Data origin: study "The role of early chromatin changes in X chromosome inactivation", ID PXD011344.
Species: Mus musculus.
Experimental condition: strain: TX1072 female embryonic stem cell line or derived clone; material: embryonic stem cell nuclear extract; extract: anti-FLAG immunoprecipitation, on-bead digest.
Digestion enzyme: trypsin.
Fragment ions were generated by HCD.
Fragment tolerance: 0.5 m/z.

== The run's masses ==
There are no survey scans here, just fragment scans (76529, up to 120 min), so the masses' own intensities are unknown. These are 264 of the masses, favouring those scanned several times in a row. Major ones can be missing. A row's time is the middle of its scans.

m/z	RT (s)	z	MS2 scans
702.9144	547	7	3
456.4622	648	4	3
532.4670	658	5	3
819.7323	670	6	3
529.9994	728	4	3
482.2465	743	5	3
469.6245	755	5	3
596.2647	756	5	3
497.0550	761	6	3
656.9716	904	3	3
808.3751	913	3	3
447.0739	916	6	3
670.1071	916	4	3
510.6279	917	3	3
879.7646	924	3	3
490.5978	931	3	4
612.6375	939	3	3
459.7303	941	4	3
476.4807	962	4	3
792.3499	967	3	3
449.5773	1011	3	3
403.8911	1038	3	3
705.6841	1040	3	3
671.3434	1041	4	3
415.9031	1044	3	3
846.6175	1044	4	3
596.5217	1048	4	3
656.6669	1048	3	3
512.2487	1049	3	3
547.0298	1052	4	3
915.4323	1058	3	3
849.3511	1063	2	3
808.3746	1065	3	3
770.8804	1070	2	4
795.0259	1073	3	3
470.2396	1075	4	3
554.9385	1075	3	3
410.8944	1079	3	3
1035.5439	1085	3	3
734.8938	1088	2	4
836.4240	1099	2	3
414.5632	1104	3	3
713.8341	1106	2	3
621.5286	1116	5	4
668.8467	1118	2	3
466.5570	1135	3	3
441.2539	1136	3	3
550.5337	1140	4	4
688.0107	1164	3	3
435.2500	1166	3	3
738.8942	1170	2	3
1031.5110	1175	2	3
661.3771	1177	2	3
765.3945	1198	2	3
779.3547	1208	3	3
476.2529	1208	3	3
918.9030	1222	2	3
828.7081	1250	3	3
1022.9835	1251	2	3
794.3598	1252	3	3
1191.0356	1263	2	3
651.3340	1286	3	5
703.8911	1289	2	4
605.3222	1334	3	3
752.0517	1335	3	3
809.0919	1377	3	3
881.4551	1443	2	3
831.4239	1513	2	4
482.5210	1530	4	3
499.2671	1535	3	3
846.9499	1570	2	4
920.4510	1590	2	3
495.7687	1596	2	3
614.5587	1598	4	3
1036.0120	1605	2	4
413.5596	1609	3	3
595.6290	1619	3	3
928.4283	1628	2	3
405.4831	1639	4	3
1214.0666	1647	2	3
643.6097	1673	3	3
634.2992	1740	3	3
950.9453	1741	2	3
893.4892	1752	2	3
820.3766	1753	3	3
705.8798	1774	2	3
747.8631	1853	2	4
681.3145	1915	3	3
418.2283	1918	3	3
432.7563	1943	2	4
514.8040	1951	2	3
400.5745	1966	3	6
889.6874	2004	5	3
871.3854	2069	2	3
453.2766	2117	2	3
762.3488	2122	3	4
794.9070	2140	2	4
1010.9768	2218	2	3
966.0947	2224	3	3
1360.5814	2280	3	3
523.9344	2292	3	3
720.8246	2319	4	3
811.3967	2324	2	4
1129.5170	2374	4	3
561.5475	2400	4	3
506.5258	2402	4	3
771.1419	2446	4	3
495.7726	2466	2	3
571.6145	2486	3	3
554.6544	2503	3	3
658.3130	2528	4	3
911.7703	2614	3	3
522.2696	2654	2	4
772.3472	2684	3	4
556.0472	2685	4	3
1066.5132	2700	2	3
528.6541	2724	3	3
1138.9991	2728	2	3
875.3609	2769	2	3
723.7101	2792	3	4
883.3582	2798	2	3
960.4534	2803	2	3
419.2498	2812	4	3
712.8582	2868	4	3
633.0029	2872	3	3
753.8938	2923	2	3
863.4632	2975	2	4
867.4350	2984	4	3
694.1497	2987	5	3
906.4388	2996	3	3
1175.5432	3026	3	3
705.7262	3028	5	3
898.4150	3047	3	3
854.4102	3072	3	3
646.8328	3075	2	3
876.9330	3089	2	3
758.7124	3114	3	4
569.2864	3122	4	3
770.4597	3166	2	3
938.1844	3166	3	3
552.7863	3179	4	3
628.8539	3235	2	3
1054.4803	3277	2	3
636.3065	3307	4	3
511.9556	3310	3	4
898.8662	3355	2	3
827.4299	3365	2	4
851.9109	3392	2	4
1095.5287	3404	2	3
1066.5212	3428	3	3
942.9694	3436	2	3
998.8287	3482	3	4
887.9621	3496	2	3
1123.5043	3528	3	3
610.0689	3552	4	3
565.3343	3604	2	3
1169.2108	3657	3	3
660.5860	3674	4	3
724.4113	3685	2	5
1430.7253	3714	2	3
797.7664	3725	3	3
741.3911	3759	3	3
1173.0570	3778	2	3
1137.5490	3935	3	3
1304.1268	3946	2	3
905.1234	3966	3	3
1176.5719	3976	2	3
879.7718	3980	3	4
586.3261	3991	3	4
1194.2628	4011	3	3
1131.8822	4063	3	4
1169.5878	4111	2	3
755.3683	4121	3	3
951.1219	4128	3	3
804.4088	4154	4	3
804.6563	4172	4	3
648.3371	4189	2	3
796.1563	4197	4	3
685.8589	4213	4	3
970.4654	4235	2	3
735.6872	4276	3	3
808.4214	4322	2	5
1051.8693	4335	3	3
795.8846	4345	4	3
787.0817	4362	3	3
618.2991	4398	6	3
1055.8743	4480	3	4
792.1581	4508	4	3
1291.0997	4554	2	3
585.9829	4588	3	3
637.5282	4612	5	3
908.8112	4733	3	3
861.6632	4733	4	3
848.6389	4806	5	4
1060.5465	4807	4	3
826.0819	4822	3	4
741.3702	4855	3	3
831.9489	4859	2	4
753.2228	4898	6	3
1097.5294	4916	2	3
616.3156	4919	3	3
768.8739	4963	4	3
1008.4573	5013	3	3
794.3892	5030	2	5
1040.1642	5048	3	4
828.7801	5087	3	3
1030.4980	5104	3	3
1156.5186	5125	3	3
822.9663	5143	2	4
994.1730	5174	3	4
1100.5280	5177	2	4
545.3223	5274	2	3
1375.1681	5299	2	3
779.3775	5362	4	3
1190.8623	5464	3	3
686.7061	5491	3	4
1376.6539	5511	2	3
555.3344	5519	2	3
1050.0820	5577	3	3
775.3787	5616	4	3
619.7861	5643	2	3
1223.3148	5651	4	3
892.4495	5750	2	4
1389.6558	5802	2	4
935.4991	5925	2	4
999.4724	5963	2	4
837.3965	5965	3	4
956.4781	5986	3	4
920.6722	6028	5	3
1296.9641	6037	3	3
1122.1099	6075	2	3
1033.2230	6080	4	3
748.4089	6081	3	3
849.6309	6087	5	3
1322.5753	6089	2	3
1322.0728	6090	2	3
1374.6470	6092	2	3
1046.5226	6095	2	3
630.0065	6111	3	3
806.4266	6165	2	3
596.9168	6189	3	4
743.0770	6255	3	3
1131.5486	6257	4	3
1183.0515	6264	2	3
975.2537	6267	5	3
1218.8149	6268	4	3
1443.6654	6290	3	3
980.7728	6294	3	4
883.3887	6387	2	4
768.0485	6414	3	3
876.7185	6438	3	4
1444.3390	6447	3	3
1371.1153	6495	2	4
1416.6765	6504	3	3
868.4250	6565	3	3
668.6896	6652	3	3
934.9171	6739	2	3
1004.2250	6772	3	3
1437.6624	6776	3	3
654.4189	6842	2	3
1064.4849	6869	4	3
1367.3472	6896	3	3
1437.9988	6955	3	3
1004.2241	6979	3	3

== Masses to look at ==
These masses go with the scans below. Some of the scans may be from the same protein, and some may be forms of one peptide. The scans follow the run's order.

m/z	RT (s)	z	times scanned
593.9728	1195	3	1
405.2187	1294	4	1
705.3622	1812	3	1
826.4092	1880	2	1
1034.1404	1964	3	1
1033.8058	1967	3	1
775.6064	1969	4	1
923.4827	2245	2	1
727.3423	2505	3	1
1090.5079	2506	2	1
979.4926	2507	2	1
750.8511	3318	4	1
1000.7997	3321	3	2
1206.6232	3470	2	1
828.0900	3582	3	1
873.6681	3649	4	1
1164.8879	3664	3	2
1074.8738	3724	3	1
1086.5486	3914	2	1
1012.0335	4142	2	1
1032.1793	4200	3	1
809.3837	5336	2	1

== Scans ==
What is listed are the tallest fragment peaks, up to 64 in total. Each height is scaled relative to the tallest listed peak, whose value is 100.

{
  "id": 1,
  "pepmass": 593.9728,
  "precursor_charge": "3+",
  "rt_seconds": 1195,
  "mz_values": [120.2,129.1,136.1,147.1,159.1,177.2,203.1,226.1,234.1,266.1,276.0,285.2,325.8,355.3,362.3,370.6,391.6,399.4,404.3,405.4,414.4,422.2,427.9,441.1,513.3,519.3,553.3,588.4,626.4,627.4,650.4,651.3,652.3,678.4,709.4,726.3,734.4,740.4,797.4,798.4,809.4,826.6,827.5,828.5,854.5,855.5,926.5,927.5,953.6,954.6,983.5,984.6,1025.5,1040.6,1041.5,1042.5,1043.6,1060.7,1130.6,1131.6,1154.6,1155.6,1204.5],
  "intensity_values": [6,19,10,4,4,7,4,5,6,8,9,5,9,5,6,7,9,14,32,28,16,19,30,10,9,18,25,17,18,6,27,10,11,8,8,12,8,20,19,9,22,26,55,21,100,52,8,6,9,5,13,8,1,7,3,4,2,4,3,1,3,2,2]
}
Assignments: 120.2 [imm(F)], 129.1 [y1-H2O], 147.1 [y1], 226.1 [b2], 285.2 [y2-H2O], 325.8 [y5^2], 355.3 [b3], 399.4 [y6^2], 404.3 [y3], 414.4 [b8^2], 427.9 [y7^2], 513.3 [b5], 519.3 [y4], 626.4 [b6], 627.4 [b6+i], 650.4 [y5], 651.3 [y5+i], 740.4 [b7], 797.4 [y6], 798.4 [y6+i], 809.4 [b8-H2O], 826.6 [y15^2], 827.5 [b8], 828.5 [b8+i], 854.5 [y7], 855.5 [y7+i], 926.5 [b9], 953.6 [y8], 954.6 [y8+i], 983.5 [b10], 984.6 [b10+i], 1040.6 [y9], 1041.5 [y9+i], 1130.6 [b11], 1131.6 [b11+i], 1154.6 [y10], 1155.6 [y10+i]
First choice: KPEGTINSVGFMDTRK
How sure: 99%
Protein: Signal-induced proliferation-associated 1-like protein 1 (Sipa1l1, Q8C0T5)

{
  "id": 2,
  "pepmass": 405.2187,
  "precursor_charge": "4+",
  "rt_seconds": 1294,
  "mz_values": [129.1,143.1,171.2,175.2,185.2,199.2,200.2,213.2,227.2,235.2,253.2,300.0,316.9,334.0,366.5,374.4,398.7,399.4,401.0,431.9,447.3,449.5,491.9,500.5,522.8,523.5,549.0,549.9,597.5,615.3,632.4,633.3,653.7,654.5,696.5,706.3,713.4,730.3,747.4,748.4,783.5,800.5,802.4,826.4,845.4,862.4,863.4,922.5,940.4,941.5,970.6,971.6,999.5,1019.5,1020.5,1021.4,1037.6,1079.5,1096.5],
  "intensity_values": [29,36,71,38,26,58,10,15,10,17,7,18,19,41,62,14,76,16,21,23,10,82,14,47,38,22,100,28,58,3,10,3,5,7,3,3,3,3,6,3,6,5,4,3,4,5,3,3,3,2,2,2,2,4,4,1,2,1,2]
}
Assignments: 171.2 [a2], 175.2 [y1], 199.2 [b2], 213.2 [b4^2], 316.9 [y5^2], 334.0 [y8^3], 366.5 [y9^3], 374.4 [y6^2], 398.7 [y10^3], 401.0 [parent-H2O^4], 431.9 [y7^2], 500.5 [y8^2], 549.0 [y9^2], 597.5 [y10^2], 615.3 [y5-NH3], 632.4 [y5], 633.3 [y5+i], 713.4 [b13-H2O^2], 730.3 [y6-NH3], 747.4 [y6], 748.4 [y6+i], 845.4 [y7-NH3], 862.4 [y7], 863.4 [y7+i], 999.5 [y8], 1096.5 [y9]
First choice: VVIIPPHDDCTPRR
How sure: 99%
Protein: Signal-induced proliferation-associated 1-like protein 1 (Sipa1l1, Q8C0T5)

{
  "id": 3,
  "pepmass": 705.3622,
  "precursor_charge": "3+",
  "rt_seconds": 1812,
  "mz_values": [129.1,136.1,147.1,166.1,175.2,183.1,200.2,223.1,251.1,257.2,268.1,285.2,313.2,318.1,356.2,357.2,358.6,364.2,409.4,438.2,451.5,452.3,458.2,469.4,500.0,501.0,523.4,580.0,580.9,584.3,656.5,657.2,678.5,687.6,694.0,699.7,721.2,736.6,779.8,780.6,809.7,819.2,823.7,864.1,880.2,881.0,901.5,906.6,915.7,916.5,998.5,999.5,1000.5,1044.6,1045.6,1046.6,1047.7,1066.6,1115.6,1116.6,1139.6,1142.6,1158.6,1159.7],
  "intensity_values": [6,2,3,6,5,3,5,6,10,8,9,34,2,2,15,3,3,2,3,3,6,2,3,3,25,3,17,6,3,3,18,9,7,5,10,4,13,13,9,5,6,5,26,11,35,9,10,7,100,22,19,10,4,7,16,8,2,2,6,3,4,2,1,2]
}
Assignments: 175.2 [y1], 257.2 [a2], 285.2 [b2], 356.2 [b3], 357.2 [b3+i], 469.4 [b4], 656.5 [y18^3], 736.6 [y13^2], 779.8 [y14^2], 823.7 [y15^2], 880.2 [y16^2], 915.7 [y17^2 or y8], 1044.6 [y9-H2O], 1045.6 [y9-NH3], 1046.6 [y9-NH3+i], 1142.6 [y10-NH3], 1159.7 [y10]
First choice: FHALSSPQSPFPTTPTSRR
How sure: 99%
Protein: Signal-induced proliferation-associated 1-like protein 1 (Sipa1l1, Q8C0T5)

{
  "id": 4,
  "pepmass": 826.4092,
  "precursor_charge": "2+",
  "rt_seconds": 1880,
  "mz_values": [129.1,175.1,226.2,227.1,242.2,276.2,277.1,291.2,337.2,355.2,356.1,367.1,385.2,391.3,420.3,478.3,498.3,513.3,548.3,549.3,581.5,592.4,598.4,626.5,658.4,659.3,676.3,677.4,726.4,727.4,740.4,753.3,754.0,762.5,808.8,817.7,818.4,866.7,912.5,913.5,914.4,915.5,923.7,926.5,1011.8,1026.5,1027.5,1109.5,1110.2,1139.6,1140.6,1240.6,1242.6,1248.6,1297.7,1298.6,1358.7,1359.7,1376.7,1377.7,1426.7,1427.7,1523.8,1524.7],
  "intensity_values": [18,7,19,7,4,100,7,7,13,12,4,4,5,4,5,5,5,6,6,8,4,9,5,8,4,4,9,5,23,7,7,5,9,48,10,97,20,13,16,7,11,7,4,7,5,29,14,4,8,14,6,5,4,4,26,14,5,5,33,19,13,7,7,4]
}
Against scan 1, the neutral mass is about 128.09 Da lighter. Recurring here: scan 1's b2, b3, b5, b6, b7 and b9. Shifted by that mass: that scan's y3 to 276.2 (y2 here), y4 to 391.3 (y3 here), y7 to 726.4 (y6 here), y9 to 912.5 (y8 here), y10 to 1026.5 (y9 here).
Assignments: 175.1 [y1], 226.2 [b2], 276.2 [y2], 337.2 [b3-H2O], 355.2 [b3], 356.1 [b3+i], 391.3 [y3], 513.3 [b5], 598.4 [a6], 626.5 [b6], 726.4 [y6], 727.4 [y6+i], 740.4 [b7], 762.5 [y14^2], 817.7 [parent-H2O^2], 912.5 [y8], 913.5 [y8+i], 926.5 [b9], 1026.5 [y9], 1027.5 [y9+i], 1139.6 [y10], 1140.6 [y10+i], 1240.6 [y11], 1297.7 [y12], 1298.6 [y12+i], 1358.7 [b13-H2O], 1359.7 [b13-NH3], 1376.7 [b13], 1377.7 [b13+i], 1426.7 [y13], 1427.7 [y13+i], 1523.8 [y14], 1524.7 [y14+i]
First choice: KPEGTINSVGFMDTR
How sure: 99%
Protein: Signal-induced proliferation-associated 1-like protein 1 (Sipa1l1, Q8C0T5)

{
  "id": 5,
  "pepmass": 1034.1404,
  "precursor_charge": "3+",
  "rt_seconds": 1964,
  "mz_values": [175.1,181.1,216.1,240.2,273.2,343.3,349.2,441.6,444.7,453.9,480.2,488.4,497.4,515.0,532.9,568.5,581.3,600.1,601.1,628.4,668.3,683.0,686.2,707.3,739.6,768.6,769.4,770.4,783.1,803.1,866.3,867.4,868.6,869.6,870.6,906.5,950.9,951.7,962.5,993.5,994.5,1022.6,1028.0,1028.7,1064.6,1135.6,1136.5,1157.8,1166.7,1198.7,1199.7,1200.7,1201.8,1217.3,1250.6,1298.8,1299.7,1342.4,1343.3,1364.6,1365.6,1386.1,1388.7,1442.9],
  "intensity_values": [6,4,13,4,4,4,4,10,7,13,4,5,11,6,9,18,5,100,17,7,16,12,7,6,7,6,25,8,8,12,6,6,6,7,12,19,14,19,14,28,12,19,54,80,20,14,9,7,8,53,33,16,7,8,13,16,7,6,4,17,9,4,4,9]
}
Assignments: 216.1 [b2], 273.2 [b3], 349.2 [y3], 453.9 [y8^2], 480.2 [y4], 497.4 [y9^2], 532.9 [y10^2], 568.5 [y11^2], 581.3 [y5], 668.3 [y6], 683.0 [y13^2], 739.6 [y14^2], 768.6 [b15^2], 769.4 [y7], 770.4 [y7+i], 783.1 [y15^2], 803.1 [b16-H2O^2], 906.5 [y8], 950.9 [y18^2], 962.5 [y28^3], 993.5 [y9], 994.5 [y9+i], 1028.0 [parent-H2O^3], 1064.6 [y10], 1135.6 [y11], 1136.5 [y11+i], 1250.6 [y12], 1298.8 [y24^2], 1342.4 [y25^2], 1364.6 [y13], 1365.6 [y13+i], 1388.7 [b14], 1442.9 [y28^2]
First choice: SQGGSSPLSRENSTFSINDAASHTSTMSSR via the M+1 peak
How sure: 80%
Next best: SQGGSSPLSRENSTFSIN[Deamidated]DAASHTSTMSSR 10%; none of these 10%
Protein: Signal-induced proliferation-associated 1-like protein 1 (Sipa1l1, Q8C0T5)

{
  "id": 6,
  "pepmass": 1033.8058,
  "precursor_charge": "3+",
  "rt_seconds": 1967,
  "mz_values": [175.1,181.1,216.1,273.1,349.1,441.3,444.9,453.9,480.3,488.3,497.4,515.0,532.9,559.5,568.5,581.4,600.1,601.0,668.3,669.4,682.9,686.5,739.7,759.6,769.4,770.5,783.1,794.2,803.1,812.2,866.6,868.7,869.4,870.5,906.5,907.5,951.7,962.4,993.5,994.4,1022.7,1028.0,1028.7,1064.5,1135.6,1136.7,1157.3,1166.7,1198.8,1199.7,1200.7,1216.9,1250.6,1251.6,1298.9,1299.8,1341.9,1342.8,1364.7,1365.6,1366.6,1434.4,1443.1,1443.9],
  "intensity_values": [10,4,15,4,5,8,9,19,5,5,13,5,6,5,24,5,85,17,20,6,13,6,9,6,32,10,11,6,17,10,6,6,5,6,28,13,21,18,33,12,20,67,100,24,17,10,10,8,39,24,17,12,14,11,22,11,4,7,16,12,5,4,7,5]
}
Assignments: 175.1 [y1], 216.1 [b2], 273.1 [b3], 349.1 [y3], 453.9 [y8^2], 480.3 [y4], 497.4 [y9^2], 532.9 [y10^2], 568.5 [y11^2], 581.4 [y5], 668.3 [y6], 669.4 [y6+i], 682.9 [y13^2], 759.6 [b15-H2O^2], 769.4 [y7], 770.5 [y7+i], 783.1 [y15^2], 803.1 [b16-H2O^2], 812.2 [b16^2], 868.7 [b17^2], 906.5 [y8], 907.5 [y8+i], 962.4 [y28^3], 993.5 [y9], 994.4 [y9+i], 1028.0 [parent-H2O^3], 1064.5 [y10], 1135.6 [y11], 1136.7 [y11+i], 1157.3 [b23-H2O^2], 1216.9 [b24^2], 1250.6 [y12], 1251.6 [y12+i], 1298.9 [y24^2], 1364.7 [y13], 1365.6 [y13+i]
First choice: SQGGSSPLSRENSTFSINDAASHTSTMSSR
How sure: 99%
Protein: Signal-induced proliferation-associated 1-like protein 1 (Sipa1l1, Q8C0T5)

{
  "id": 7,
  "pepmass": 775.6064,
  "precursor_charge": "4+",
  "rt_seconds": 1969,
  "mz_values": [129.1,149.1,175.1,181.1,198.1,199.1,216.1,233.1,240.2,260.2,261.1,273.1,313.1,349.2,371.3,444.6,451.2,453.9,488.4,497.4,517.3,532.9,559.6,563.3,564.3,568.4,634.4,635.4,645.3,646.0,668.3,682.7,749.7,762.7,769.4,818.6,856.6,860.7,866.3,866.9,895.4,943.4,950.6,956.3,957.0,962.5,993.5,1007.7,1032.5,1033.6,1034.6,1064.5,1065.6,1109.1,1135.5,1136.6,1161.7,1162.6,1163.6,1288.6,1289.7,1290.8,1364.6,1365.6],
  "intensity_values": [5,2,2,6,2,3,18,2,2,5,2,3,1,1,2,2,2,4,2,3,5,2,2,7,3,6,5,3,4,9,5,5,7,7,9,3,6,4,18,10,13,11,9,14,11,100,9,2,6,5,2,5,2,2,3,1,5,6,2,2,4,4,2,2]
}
The same neutral mass as scan 6, in a different charge state and at about the same time. Recurring here: scan 6's y9, y9^2, y10, y10^2, y11, y11^2, y13 and y28^3.
Assignments: 175.1 [y1], 199.1 [b2-NH3], 216.1 [b2], 273.1 [b3], 349.2 [y3], 453.9 [y8^2], 497.4 [y9^2], 532.9 [y10^2], 563.3 [y5-H2O], 568.4 [y11^2], 668.3 [y6], 769.4 [y7], 856.6 [y16^2], 866.3 [y24^3], 895.4 [y25^3], 943.4 [y27^3], 950.6 [y18^2], 956.3 [y28-H2O^3], 962.5 [y28^3], 993.5 [y9], 1064.5 [y10], 1065.6 [y10+i], 1135.5 [y11], 1136.6 [y11+i], 1289.7 [y24-H2O^2], 1364.6 [y13], 1365.6 [y13+i]
First choice: SQGGSSPLSRENSTFSINDAASHTSTMSSR
How sure: 99%
Protein: Signal-induced proliferation-associated 1-like protein 1 (Sipa1l1, Q8C0T5)

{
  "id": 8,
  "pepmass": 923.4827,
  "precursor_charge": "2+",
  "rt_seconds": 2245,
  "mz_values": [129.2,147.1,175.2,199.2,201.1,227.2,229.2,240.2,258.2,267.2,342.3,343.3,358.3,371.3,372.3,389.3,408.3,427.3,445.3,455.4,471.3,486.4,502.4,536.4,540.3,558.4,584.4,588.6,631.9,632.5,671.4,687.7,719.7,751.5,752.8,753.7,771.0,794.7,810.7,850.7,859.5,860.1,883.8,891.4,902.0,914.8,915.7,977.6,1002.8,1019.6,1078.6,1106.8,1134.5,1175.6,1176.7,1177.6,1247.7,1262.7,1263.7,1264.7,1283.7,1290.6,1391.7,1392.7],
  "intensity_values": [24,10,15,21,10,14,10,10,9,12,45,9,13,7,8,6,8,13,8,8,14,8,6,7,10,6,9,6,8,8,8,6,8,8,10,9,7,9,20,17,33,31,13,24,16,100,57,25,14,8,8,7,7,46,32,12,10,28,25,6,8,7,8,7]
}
Assignments: 129.2 [y1-H2O], 147.1 [y1], 199.2 [a2], 227.2 [b2], 342.3 [b3], 408.3 [y3], 427.3 [a4], 455.4 [b4], 536.4 [y4], 584.4 [b5], 588.6 [y10^2], 631.9 [y11^2], 671.4 [b6], 751.5 [y6], 810.7 [y14^2], 850.7 [b15^2], 914.8 [parent-H2O^2], 977.6 [y8], 1078.6 [y9], 1175.6 [y10], 1176.7 [y10+i], 1262.7 [y11], 1263.7 [y11+i], 1391.7 [y12], 1392.7 [y12+i]
First choice: LIDLESPTPESQKNFK
How sure: 99%
Protein: Signal-induced proliferation-associated 1-like protein 1 (Sipa1l1, Q8C0T5)

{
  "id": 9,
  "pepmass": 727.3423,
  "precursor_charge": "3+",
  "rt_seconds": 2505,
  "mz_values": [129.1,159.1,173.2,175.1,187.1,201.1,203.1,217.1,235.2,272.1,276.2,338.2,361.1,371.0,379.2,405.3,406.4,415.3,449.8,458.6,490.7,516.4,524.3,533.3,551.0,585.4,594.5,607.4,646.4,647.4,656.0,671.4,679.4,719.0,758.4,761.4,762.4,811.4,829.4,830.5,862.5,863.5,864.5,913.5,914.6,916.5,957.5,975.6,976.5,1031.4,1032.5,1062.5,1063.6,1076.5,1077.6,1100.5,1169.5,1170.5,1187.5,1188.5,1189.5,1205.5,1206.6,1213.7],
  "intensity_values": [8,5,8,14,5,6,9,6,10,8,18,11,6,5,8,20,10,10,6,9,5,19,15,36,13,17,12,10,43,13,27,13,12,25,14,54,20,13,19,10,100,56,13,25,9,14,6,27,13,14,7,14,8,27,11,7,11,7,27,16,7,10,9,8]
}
Assignments: 173.2 [a2], 175.1 [y1], 201.1 [b2], 276.2 [y2], 338.2 [b3], 405.3 [y3], 415.3 [b8^2], 516.4 [b10^2], 524.3 [b5], 533.3 [y4], 551.0 [b11-H2O^2], 594.5 [b12-H2O^2], 646.4 [y5], 647.4 [y5+i], 671.4 [b6], 758.4 [b7], 761.4 [y6], 762.4 [y6+i], 811.4 [b8-H2O], 829.4 [b8], 830.5 [b8+i], 862.5 [y7], 863.5 [y7+i], 916.5 [b9], 957.5 [y8-H2O], 975.6 [y8], 976.5 [y8+i], 1031.4 [b10], 1032.5 [b10+i], 1062.5 [y9], 1063.6 [y9+i], 1100.5 [b11-H2O], 1187.5 [b12-H2O], 1188.5 [b12-H2O+i], 1205.5 [b12], 1206.6 [b12+i]
First choice: SLHGEFSASDSSLTDIQETR
How sure: 99%
Protein: Signal-induced proliferation-associated 1-like protein 1 (Sipa1l1, Q8C0T5)

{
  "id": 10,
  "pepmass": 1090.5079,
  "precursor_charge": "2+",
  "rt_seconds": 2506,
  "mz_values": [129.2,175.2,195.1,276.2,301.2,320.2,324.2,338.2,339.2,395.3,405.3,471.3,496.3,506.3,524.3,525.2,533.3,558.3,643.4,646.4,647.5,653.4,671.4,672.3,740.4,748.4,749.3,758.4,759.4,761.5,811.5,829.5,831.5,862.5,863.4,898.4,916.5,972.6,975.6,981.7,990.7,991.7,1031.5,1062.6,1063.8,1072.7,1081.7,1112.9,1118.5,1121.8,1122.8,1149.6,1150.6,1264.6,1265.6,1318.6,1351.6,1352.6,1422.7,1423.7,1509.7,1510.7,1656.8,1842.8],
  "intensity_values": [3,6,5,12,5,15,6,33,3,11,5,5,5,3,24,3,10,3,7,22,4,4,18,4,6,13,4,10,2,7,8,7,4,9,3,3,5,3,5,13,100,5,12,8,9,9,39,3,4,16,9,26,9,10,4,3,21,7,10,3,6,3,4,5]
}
Same neutral mass as scan 9, in a different charge state and at about the same time. Shared peaks include that scan's y2, y3, y4, y5, y6, y7, y8 and y9.
Assignments: 175.2 [y1], 276.2 [y2], 320.2 [b3-H2O], 338.2 [b3], 395.3 [b4], 405.3 [y3], 496.3 [a5], 506.3 [b5-H2O], 524.3 [b5], 525.2 [b5+i], 533.3 [y4], 643.4 [a6], 646.4 [y5], 647.5 [y5+i], 653.4 [b6-H2O], 671.4 [b6], 672.3 [b6+i], 740.4 [b7-H2O], 758.4 [b7], 759.4 [b7+i], 761.5 [y6], 811.5 [b8-H2O], 829.5 [b8], 862.5 [y7], 863.4 [y7+i], 898.4 [b9-H2O], 916.5 [b9], 975.6 [y8], 981.7 [y18-H2O^2], 990.7 [y18^2], 1031.5 [b10], 1062.6 [y9], 1081.7 [parent-H2O^2], 1118.5 [b11], 1149.6 [y10], 1150.6 [y10+i], 1264.6 [y11], 1265.6 [y11+i], 1318.6 [b13], 1351.6 [y12], 1352.6 [y12+i], 1422.7 [y13], 1423.7 [y13+i], 1509.7 [y14], 1510.7 [y14+i], 1656.8 [y15], 1842.8 [y17]
First choice: SLHGEFSASDSSLTDIQETR
How sure: 99%
Protein: Signal-induced proliferation-associated 1-like protein 1 (Sipa1l1, Q8C0T5)

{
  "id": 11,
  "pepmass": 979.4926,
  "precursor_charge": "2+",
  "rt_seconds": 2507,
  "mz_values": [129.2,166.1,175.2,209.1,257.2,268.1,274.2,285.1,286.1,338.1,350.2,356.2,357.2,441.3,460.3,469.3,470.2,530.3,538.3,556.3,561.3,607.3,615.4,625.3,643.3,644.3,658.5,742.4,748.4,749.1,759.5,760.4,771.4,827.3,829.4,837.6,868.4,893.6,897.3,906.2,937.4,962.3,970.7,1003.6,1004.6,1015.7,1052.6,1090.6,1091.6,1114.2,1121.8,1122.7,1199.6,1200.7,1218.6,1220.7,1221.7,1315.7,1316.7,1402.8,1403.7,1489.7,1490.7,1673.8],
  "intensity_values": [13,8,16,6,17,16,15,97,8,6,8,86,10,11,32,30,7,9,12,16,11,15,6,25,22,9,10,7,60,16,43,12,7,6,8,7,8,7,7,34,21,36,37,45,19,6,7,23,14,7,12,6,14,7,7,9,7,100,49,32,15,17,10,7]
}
Against scan 3, this peptide measures about 156.09 Da lighter. The peaks in common include scan 3's b2, b3, b4 and y1. Moved by the same mass, divided by the ion's charge: scan 3's y10 to 1003.6 (y9 here), y13^2 to 658.5 (y12^2 here).
Assignments: 175.2 [y1], 257.2 [a2], 268.1 [b2-NH3], 285.1 [b2], 338.1 [b3-H2O], 356.2 [b3], 357.2 [b3+i], 441.3 [a4], 460.3 [y4], 469.3 [b4], 470.2 [b4+i], 538.3 [b5-H2O], 556.3 [b5], 561.3 [y5], 615.4 [a6], 625.3 [b6-H2O], 643.3 [b6], 644.3 [b6+i], 658.5 [y12^2], 742.4 [y7-NH3], 759.5 [y7], 760.4 [y7+i], 837.6 [y16^2], 868.4 [b8], 906.2 [y17^2], 937.4 [b9-H2O], 970.7 [parent-H2O^2], 1003.6 [y9], 1004.6 [y9+i], 1052.6 [b10], 1090.6 [y10], 1091.6 [y10+i], 1199.6 [b11], 1218.6 [y11], 1315.7 [y12], 1316.7 [y12+i], 1402.8 [y13], 1403.7 [y13+i], 1489.7 [y14], 1490.7 [y14+i], 1673.8 [y16]
First choice: FHALSSPQSPFPTTPTSR
How sure: 99%
Protein: Signal-induced proliferation-associated 1-like protein 1 (Sipa1l1, Q8C0T5)

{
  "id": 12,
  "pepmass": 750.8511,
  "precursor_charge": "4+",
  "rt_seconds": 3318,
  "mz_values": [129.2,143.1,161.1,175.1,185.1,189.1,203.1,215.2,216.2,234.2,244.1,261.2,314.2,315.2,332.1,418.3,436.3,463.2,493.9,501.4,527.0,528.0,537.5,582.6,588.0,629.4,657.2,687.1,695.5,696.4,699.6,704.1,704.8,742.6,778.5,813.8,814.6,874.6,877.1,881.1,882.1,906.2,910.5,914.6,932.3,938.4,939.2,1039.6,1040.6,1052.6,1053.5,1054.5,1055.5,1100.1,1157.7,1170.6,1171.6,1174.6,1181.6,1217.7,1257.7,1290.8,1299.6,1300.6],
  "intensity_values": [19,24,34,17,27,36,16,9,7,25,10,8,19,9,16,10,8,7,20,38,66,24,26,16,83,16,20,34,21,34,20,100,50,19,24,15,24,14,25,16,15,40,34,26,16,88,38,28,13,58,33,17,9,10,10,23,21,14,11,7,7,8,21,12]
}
Assignments: 129.2 [y1-H2O], 161.1 [a2], 189.1 [b2], 234.2 [y2], 501.4 [y5], 527.0 [y10^2], 588.0 [b10^2], 778.5 [y14^2], 813.8 [y15^2], 877.1 [y23^3], 906.2 [y24^3], 910.5 [b16^2], 938.4 [y25^3], 1052.6 [y10], 1053.5 [y10+i], 1157.7 [y21^2], 1174.6 [b10], 1181.6 [y11], 1290.8 [b23-NH3^2], 1299.6 [b23^2]
First choice: STPSWQRSEDSLADQMEPTCHLPAVSK
How sure: 99%
Protein: Signal-induced proliferation-associated 1-like protein 1 (Sipa1l1, Q8C0T5)

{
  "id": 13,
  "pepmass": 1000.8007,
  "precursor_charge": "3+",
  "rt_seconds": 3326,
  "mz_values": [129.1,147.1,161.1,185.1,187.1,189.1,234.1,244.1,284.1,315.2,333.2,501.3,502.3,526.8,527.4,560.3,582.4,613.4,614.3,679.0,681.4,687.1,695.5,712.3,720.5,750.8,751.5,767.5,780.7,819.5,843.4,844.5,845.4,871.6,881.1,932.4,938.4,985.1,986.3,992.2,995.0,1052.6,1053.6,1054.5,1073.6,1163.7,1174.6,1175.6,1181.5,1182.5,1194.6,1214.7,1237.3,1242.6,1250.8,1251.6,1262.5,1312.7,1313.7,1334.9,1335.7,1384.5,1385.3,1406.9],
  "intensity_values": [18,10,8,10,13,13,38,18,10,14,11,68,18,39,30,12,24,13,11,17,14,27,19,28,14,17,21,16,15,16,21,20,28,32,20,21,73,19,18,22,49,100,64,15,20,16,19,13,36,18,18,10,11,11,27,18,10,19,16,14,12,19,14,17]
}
The same neutral mass as scan 12, in a different charge state and at about the same time. The peaks in common include scan 12's b2, b10, y2, y5, y10, y10^2, y11 and y25^3.
Assignments: 129.1 [y1-H2O], 147.1 [y1], 161.1 [a2], 189.1 [b2], 234.1 [y2], 315.2 [y3-H2O], 333.2 [y3], 501.3 [y5], 502.3 [y5+i], 526.8 [y10^2], 751.5 [y7], 780.7 [b14^2], 843.4 [b7], 938.4 [y25^3], 995.0 [parent-H2O^3], 1052.6 [y10], 1053.6 [y10+i], 1163.7 [y11-H2O], 1174.6 [b10], 1175.6 [b10+i], 1181.5 [y11], 1182.5 [y11+i], 1250.8 [b22^2], 1312.7 [y12], 1313.7 [y12+i], 1334.9 [b24^2], 1384.5 [b25^2], 1406.9 [y25^2]
First choice: STPSWQRSEDSLADQMEPTCHLPAVSK
How sure: 99%
Protein: Signal-induced proliferation-associated 1-like protein 1 (Sipa1l1, Q8C0T5)

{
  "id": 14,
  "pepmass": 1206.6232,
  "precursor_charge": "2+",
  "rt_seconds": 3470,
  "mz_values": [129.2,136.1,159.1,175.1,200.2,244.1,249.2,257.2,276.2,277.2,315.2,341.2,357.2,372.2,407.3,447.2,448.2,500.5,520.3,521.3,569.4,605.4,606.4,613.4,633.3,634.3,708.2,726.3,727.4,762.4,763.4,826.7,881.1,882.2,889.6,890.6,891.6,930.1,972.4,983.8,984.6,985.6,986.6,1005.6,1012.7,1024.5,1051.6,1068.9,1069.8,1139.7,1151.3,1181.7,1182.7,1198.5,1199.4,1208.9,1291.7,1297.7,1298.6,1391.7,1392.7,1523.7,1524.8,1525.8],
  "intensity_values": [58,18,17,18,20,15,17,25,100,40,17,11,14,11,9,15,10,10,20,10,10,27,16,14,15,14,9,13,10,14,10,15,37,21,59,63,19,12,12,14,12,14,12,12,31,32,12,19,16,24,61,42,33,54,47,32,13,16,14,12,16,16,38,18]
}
Compared with scan 4, this peptide measures about 760.43 Da heavier. Shared peaks include that scan's y1, y2, y6, y10, y12, y14 and y14^2.
Assignments: 159.1 [imm(W)], 175.1 [y1], 249.2 [a2], 276.2 [y2], 372.2 [b3-H2O], 447.2 [b4], 605.4 [a5], 633.3 [b5], 726.3 [y6], 762.4 [y14^2], 826.7 [y15^2], 889.6 [b7], 890.6 [y16^2], 983.8 [y17^2], 1139.7 [y10], 1198.5 [parent-NH3^2], 1297.7 [y12], 1298.6 [y12+i], 1523.7 [y14]
First choice: YLIGWKKPEGTINSVGFMDTR
How sure: 99%
Protein: Signal-induced proliferation-associated 1-like protein 1 (Sipa1l1, Q8C0T5)

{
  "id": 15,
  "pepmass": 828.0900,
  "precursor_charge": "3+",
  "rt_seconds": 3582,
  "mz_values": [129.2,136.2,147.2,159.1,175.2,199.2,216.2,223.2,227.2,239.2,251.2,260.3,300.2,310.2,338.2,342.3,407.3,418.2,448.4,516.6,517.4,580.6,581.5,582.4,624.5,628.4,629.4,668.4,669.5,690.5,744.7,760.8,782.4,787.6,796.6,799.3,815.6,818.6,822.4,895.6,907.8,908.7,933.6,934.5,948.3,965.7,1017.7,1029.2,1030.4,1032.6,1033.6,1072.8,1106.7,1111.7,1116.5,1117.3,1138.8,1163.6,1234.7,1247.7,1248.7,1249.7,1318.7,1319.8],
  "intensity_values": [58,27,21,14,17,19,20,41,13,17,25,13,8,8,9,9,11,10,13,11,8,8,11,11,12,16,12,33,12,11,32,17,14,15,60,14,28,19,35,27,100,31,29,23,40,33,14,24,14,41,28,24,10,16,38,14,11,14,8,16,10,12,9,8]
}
Assignments: 129.2 [y1-H2O], 136.2 [imm(Y)], 147.2 [y1], 223.2 [a2], 251.2 [b2], 260.3 [y2], 310.2 [a3], 338.2 [b3], 407.3 [b4-H2O], 448.4 [y4], 582.4 [b11^2], 624.5 [y11^2], 668.4 [b6], 669.5 [b6+i], 690.5 [y6], 744.7 [y21^3], 815.6 [y15^2], 818.6 [y7], 907.8 [y17^2], 933.6 [y8], 1017.7 [b19^2], 1029.2 [y19^2], 1032.6 [y9], 1033.6 [y9+i], 1072.8 [y20^2], 1111.7 [b21^2], 1116.5 [y21^2], 1163.6 [b11], 1234.7 [b12], 1247.7 [y11], 1248.7 [y11+i], 1318.7 [y12], 1319.8 [y12+i]
First choice: SYSSKDPSPTLASKVDQLEGMLK via the M+1 peak
How sure: 99%
Protein: Signal-induced proliferation-associated 1-like protein 1 (Sipa1l1, Q8C0T5)

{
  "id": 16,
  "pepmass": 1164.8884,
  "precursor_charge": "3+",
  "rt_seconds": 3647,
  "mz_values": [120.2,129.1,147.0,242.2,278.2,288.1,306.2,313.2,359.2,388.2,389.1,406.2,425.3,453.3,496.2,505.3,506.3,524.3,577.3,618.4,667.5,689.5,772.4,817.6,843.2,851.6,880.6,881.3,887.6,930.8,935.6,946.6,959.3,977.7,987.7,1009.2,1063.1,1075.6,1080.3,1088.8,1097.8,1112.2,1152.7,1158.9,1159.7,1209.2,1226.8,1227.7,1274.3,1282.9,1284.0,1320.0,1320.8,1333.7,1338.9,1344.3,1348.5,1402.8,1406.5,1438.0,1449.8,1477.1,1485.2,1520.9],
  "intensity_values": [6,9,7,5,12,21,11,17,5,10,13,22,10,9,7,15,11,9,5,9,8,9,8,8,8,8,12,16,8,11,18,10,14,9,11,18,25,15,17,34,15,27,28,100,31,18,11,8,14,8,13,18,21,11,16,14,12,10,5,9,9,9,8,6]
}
Assignments: 120.2 [imm(F)], 129.1 [y1-H2O], 147.0 [y1], 278.2 [y2], 288.1 [b3-H2O], 306.2 [b3], 388.2 [y3-H2O], 389.1 [y3-NH3], 406.2 [y3], 425.3 [a4], 453.3 [b4], 496.2 [a5], 505.3 [y4], 524.3 [b5], 577.3 [b6-H2O], 618.4 [y5], 667.5 [b12^2], 689.5 [y6], 772.4 [b14^2], 851.6 [b16^2], 930.8 [b18^2], 935.6 [b26^3], 946.6 [y8], 959.3 [b27^3], 1075.6 [y9], 1088.8 [b21^2], 1274.3 [b24^2], 1284.0 [y23^2], 1333.7 [b12], 1338.9 [b25^2], 1348.5 [y24^2], 1402.8 [b26^2], 1406.5 [y25^2], 1438.0 [b27^2], 1449.8 [y26^2], 1485.2 [y27^2], 1520.9 [y28^2]
First choice: ASFFAASDENHRPLSAASN[Deamidated]SDQLEEQALVQMK
How sure: 40%
Next best: ASFFAASDENHRPLSAASNSDQ[Deamidated]LEEQALVQMK 25%; ASFFAASDEN[Deamidated]HRPLSAASNSDQLEEQALVQMK 20%; none of these 15%
The fragments leave the site open.
Protein: Signal-induced proliferation-associated 1-like protein 1 (Sipa1l1, Q8C0T5), if the peptide is right

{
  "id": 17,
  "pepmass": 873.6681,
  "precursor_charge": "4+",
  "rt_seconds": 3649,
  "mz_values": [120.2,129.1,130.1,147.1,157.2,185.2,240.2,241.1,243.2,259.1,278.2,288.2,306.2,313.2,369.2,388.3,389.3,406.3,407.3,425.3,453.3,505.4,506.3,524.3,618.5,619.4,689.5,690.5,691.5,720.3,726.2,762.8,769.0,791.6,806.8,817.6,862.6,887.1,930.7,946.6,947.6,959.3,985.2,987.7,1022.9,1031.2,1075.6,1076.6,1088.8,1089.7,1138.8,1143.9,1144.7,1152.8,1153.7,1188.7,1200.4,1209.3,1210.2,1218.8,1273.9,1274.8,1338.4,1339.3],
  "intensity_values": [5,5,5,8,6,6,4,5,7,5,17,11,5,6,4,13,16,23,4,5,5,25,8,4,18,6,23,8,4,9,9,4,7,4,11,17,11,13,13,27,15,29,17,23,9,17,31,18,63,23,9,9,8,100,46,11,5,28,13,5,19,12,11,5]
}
Assignments: 120.2 [imm(F)], 129.1 [y1-H2O], 147.1 [y1], 278.2 [y2], 288.2 [b3-H2O], 306.2 [b3], 388.3 [y3-H2O], 389.3 [y3-NH3], 406.3 [y3], 407.3 [y3+i], 453.3 [b4], 505.4 [y4], 524.3 [b5], 618.5 [y5], 619.4 [y5+i], 689.5 [y6], 690.5 [y6+i], 726.2 [b21^3], 806.8 [b23^3], 817.6 [y7], 887.1 [b17^2 or y16-H2O^2], 930.7 [b18^2], 946.6 [y8], 947.6 [y8+i], 987.7 [b19^2], 1031.2 [b20^2], 1075.6 [y9], 1076.6 [y9+i], 1088.8 [b21^2], 1152.8 [b22^2], 1188.7 [y10], 1209.3 [b23^2], 1273.9 [b24^2], 1338.4 [b25^2]
First choice: ASFFAASDENHRPLSAASNSDQLEEQALVQMK
How sure: 99%
Protein: Signal-induced proliferation-associated 1-like protein 1 (Sipa1l1, Q8C0T5)

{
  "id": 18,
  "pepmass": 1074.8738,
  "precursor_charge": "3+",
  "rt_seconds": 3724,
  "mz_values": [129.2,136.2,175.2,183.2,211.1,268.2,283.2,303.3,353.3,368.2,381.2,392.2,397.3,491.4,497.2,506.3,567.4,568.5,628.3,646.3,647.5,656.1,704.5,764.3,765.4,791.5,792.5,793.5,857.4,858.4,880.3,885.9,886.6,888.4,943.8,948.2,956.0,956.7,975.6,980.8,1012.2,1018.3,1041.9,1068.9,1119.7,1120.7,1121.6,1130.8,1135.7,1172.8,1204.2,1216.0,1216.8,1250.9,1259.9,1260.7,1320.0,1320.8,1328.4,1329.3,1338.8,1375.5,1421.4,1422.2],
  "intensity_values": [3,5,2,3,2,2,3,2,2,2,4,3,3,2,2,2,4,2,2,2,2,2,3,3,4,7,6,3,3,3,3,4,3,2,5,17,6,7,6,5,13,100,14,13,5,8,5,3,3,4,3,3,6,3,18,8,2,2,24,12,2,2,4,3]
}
Assignments: 129.2 [y1-H2O], 268.2 [b3], 303.3 [y2], 381.2 [b4], 567.4 [b5], 704.5 [b6], 791.5 [b7], 948.2 [y25^3], 975.6 [b18^2], 1041.9 [y28^3], 1068.9 [parent-H2O^3], 1172.8 [y21^2], 1259.9 [y23^2], 1328.4 [y24^2 or b25-H2O^2], 1421.4 [y25^2]
First choice: VAPLWHSSSEVLSLADRTLETEGHGMDRK via the M+1 peak
How sure: 90%
Protein: Signal-induced proliferation-associated 1-like protein 1 (Sipa1l1, Q8C0T5)

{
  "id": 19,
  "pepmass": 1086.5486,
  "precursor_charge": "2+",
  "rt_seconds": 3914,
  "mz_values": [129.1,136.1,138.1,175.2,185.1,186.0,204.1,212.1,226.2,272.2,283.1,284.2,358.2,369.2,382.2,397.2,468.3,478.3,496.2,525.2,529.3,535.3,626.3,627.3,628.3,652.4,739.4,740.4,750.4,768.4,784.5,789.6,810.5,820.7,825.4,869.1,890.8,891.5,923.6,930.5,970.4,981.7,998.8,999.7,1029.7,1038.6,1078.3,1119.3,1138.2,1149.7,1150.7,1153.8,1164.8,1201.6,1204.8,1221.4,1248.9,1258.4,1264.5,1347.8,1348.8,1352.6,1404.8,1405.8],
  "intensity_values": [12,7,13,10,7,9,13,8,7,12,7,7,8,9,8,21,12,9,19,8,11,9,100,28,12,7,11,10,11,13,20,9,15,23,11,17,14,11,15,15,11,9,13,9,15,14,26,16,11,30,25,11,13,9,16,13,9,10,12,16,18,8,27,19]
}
Assignments: 175.2 [y1], 212.1 [b3], 272.2 [y2], 369.2 [a6], 397.2 [b6], 468.3 [a7], 478.3 [b7-H2O], 496.2 [b7], 529.3 [y5], 535.3 [b8-H2O], 626.3 [y6], 627.3 [y6+i], 739.4 [y7], 750.4 [b11-H2O], 768.4 [b11], 810.5 [y8], 825.4 [b12], 923.6 [y9], 1029.7 [y23^2], 1149.7 [y11], 1150.7 [y11+i], 1347.8 [y13], 1404.8 [y14], 1405.8 [y14+i]
First choice: GGPGGAVGSGAGPTPELALPPCGPR
How sure: 99%
Protein: Coiled-coil domain-containing protein 85B (Ccdc85b, Q6PDY0)

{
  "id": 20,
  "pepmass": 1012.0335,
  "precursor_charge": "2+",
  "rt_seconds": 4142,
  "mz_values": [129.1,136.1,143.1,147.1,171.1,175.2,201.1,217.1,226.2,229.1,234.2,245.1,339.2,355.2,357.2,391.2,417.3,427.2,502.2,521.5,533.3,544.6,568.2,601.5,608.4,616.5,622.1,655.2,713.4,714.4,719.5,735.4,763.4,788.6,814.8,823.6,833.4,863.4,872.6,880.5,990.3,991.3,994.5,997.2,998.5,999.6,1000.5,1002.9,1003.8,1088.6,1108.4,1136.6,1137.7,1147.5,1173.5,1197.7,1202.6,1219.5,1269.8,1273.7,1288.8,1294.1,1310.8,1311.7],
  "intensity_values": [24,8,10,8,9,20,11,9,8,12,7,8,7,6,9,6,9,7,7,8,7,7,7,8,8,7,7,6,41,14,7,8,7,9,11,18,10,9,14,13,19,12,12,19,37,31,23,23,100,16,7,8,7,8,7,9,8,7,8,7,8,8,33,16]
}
Assignments: 129.1 [a1], 136.1 [imm(Y)], 175.2 [y1], 229.1 [y2-NH3], 339.2 [b3-H2O], 357.2 [b3], 713.4 [b7], 714.4 [b7+i], 735.4 [y7], 1002.9 [parent-H2O^2], 1088.6 [b10], 1197.7 [y11], 1288.8 [b12], 1310.8 [y12], 1311.7 [y12+i]
First choice: RLSPGSDIYVTVSSMALAR
How sure: 90%
Protein: Signal-induced proliferation-associated 1-like protein 1 (Sipa1l1, Q8C0T5)

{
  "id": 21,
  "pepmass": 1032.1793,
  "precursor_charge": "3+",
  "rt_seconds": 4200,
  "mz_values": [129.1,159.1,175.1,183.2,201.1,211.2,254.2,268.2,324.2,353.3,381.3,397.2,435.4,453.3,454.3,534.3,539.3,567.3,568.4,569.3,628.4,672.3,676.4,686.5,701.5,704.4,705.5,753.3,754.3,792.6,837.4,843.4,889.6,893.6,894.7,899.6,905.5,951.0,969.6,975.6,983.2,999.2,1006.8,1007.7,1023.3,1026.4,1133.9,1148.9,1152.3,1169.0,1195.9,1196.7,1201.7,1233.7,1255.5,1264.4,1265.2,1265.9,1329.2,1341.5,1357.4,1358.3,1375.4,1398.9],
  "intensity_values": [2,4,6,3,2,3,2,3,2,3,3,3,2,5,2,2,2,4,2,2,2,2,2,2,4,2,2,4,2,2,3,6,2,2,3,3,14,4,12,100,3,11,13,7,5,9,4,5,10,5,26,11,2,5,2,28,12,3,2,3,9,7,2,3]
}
Assignments: 159.1 [imm(W)], 175.1 [y1], 211.2 [y3^2], 268.2 [b3], 381.3 [b4], 567.3 [b5], 568.4 [b5+i], 672.3 [y6], 701.5 [y12^2], 704.4 [b6], 894.7 [y16^2], 905.5 [y24^3], 951.0 [y17^2], 969.6 [y26-NH3^3 or y26-H2O^3], 975.6 [b18^2], 999.2 [y27^3], 1152.3 [y21^2], 1195.9 [y22^2], 1264.4 [y23^2], 1357.4 [y24^2]
First choice: VAPLWHSSSEVLSLADRTLETEGHGMDR via the M+1 peak
How sure: 90%
Protein: Signal-induced proliferation-associated 1-like protein 1 (Sipa1l1, Q8C0T5)

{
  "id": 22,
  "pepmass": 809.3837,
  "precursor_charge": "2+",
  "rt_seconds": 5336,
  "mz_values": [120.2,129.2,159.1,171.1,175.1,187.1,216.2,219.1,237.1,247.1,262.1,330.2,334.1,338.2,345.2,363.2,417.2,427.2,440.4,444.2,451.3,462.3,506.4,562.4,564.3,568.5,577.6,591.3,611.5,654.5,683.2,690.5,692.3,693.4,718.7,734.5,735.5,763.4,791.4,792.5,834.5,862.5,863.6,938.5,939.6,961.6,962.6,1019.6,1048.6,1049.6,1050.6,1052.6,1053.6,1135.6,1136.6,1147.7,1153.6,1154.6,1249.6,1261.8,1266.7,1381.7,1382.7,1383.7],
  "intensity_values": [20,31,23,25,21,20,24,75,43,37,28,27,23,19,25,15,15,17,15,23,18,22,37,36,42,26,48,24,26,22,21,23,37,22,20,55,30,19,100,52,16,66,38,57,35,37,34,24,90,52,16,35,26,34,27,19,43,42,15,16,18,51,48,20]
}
Assignments: 120.2 [imm(F)], 159.1 [imm(W)], 237.1 [y2], 334.1 [y3-H2O], 506.4 [b4], 577.6 [b9^2], 692.3 [b5], 763.4 [a6], 791.4 [b6], 792.5 [b6+i], 938.5 [b7], 939.6 [b7+i], 1052.6 [b8], 1053.6 [b8+i], 1135.6 [b9-H2O], 1153.6 [b9], 1249.6 [b10-NH3], 1266.7 [b10], 1381.7 [b11], 1382.7 [b11+i]
First choice: KFTEWVFNTIDMS
How sure: 99%
Protein: Signal-induced proliferation-associated 1-like protein 1 (Sipa1l1, Q8C0T5)

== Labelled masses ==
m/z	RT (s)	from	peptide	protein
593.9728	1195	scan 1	KPEGTINSVGFMDTRK	Sipa1l1
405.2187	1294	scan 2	VVIIPPHDDCTPRR	Sipa1l1
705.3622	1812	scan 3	FHALSSPQSPFPTTPTSRR	Sipa1l1
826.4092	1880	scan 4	KPEGTINSVGFMDTR	Sipa1l1
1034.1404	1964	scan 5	SQGGSSPLSRENSTFSINDAASHTSTMSSR via the M+1 peak (modification uncertain)	Sipa1l1
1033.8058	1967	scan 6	SQGGSSPLSRENSTFSINDAASHTSTMSSR	Sipa1l1
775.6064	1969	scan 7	SQGGSSPLSRENSTFSINDAASHTSTMSSR	Sipa1l1
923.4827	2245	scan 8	LIDLESPTPESQKNFK	Sipa1l1
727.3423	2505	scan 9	SLHGEFSASDSSLTDIQETR	Sipa1l1
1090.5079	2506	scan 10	SLHGEFSASDSSLTDIQETR	Sipa1l1
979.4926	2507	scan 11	FHALSSPQSPFPTTPTSR	Sipa1l1
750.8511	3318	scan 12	STPSWQRSEDSLADQMEPTCHLPAVSK	Sipa1l1
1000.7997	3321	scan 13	STPSWQRSEDSLADQMEPTCHLPAVSK	Sipa1l1
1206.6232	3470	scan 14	YLIGWKKPEGTINSVGFMDTR	Sipa1l1
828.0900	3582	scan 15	SYSSKDPSPTLASKVDQLEGMLK via the M+1 peak	Sipa1l1
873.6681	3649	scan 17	ASFFAASDENHRPLSAASNSDQLEEQALVQMK	Sipa1l1
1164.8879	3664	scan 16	ASFFAASDENHRPLSAASN[Deamidated]SDQLEEQALVQMK (only a guess)	Sipa1l1, if the peptide is right
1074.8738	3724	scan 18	VAPLWHSSSEVLSLADRTLETEGHGMDRK via the M+1 peak	Sipa1l1
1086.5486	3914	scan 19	GGPGGAVGSGAGPTPELALPPCGPR	Ccdc85b
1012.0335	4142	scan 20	RLSPGSDIYVTVSSMALAR	Sipa1l1
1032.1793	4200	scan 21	VAPLWHSSSEVLSLADRTLETEGHGMDR via the M+1 peak	Sipa1l1
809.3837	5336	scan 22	KFTEWVFNTIDMS	Sipa1l1

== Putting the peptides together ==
- Scans 1, 2, 3, 4, 5, 6, 7, 8, 9, 10, 11, 12, 13, 14, 15, 17, 18, 20, 21 and 22: 16 peptides of Signal-induced proliferation-associated 1-like protein 1 (Sipa1l1, Q8C0T5). These scans cover residues 1022-1035, 1125-1143, 1200-1226, 1338-1366, 1379-1408, 1462-1483, 1523-1557, 1618-1637, 1673-1727 and 1770-1782 of its 1782 residues. Scan 16 may belong here too.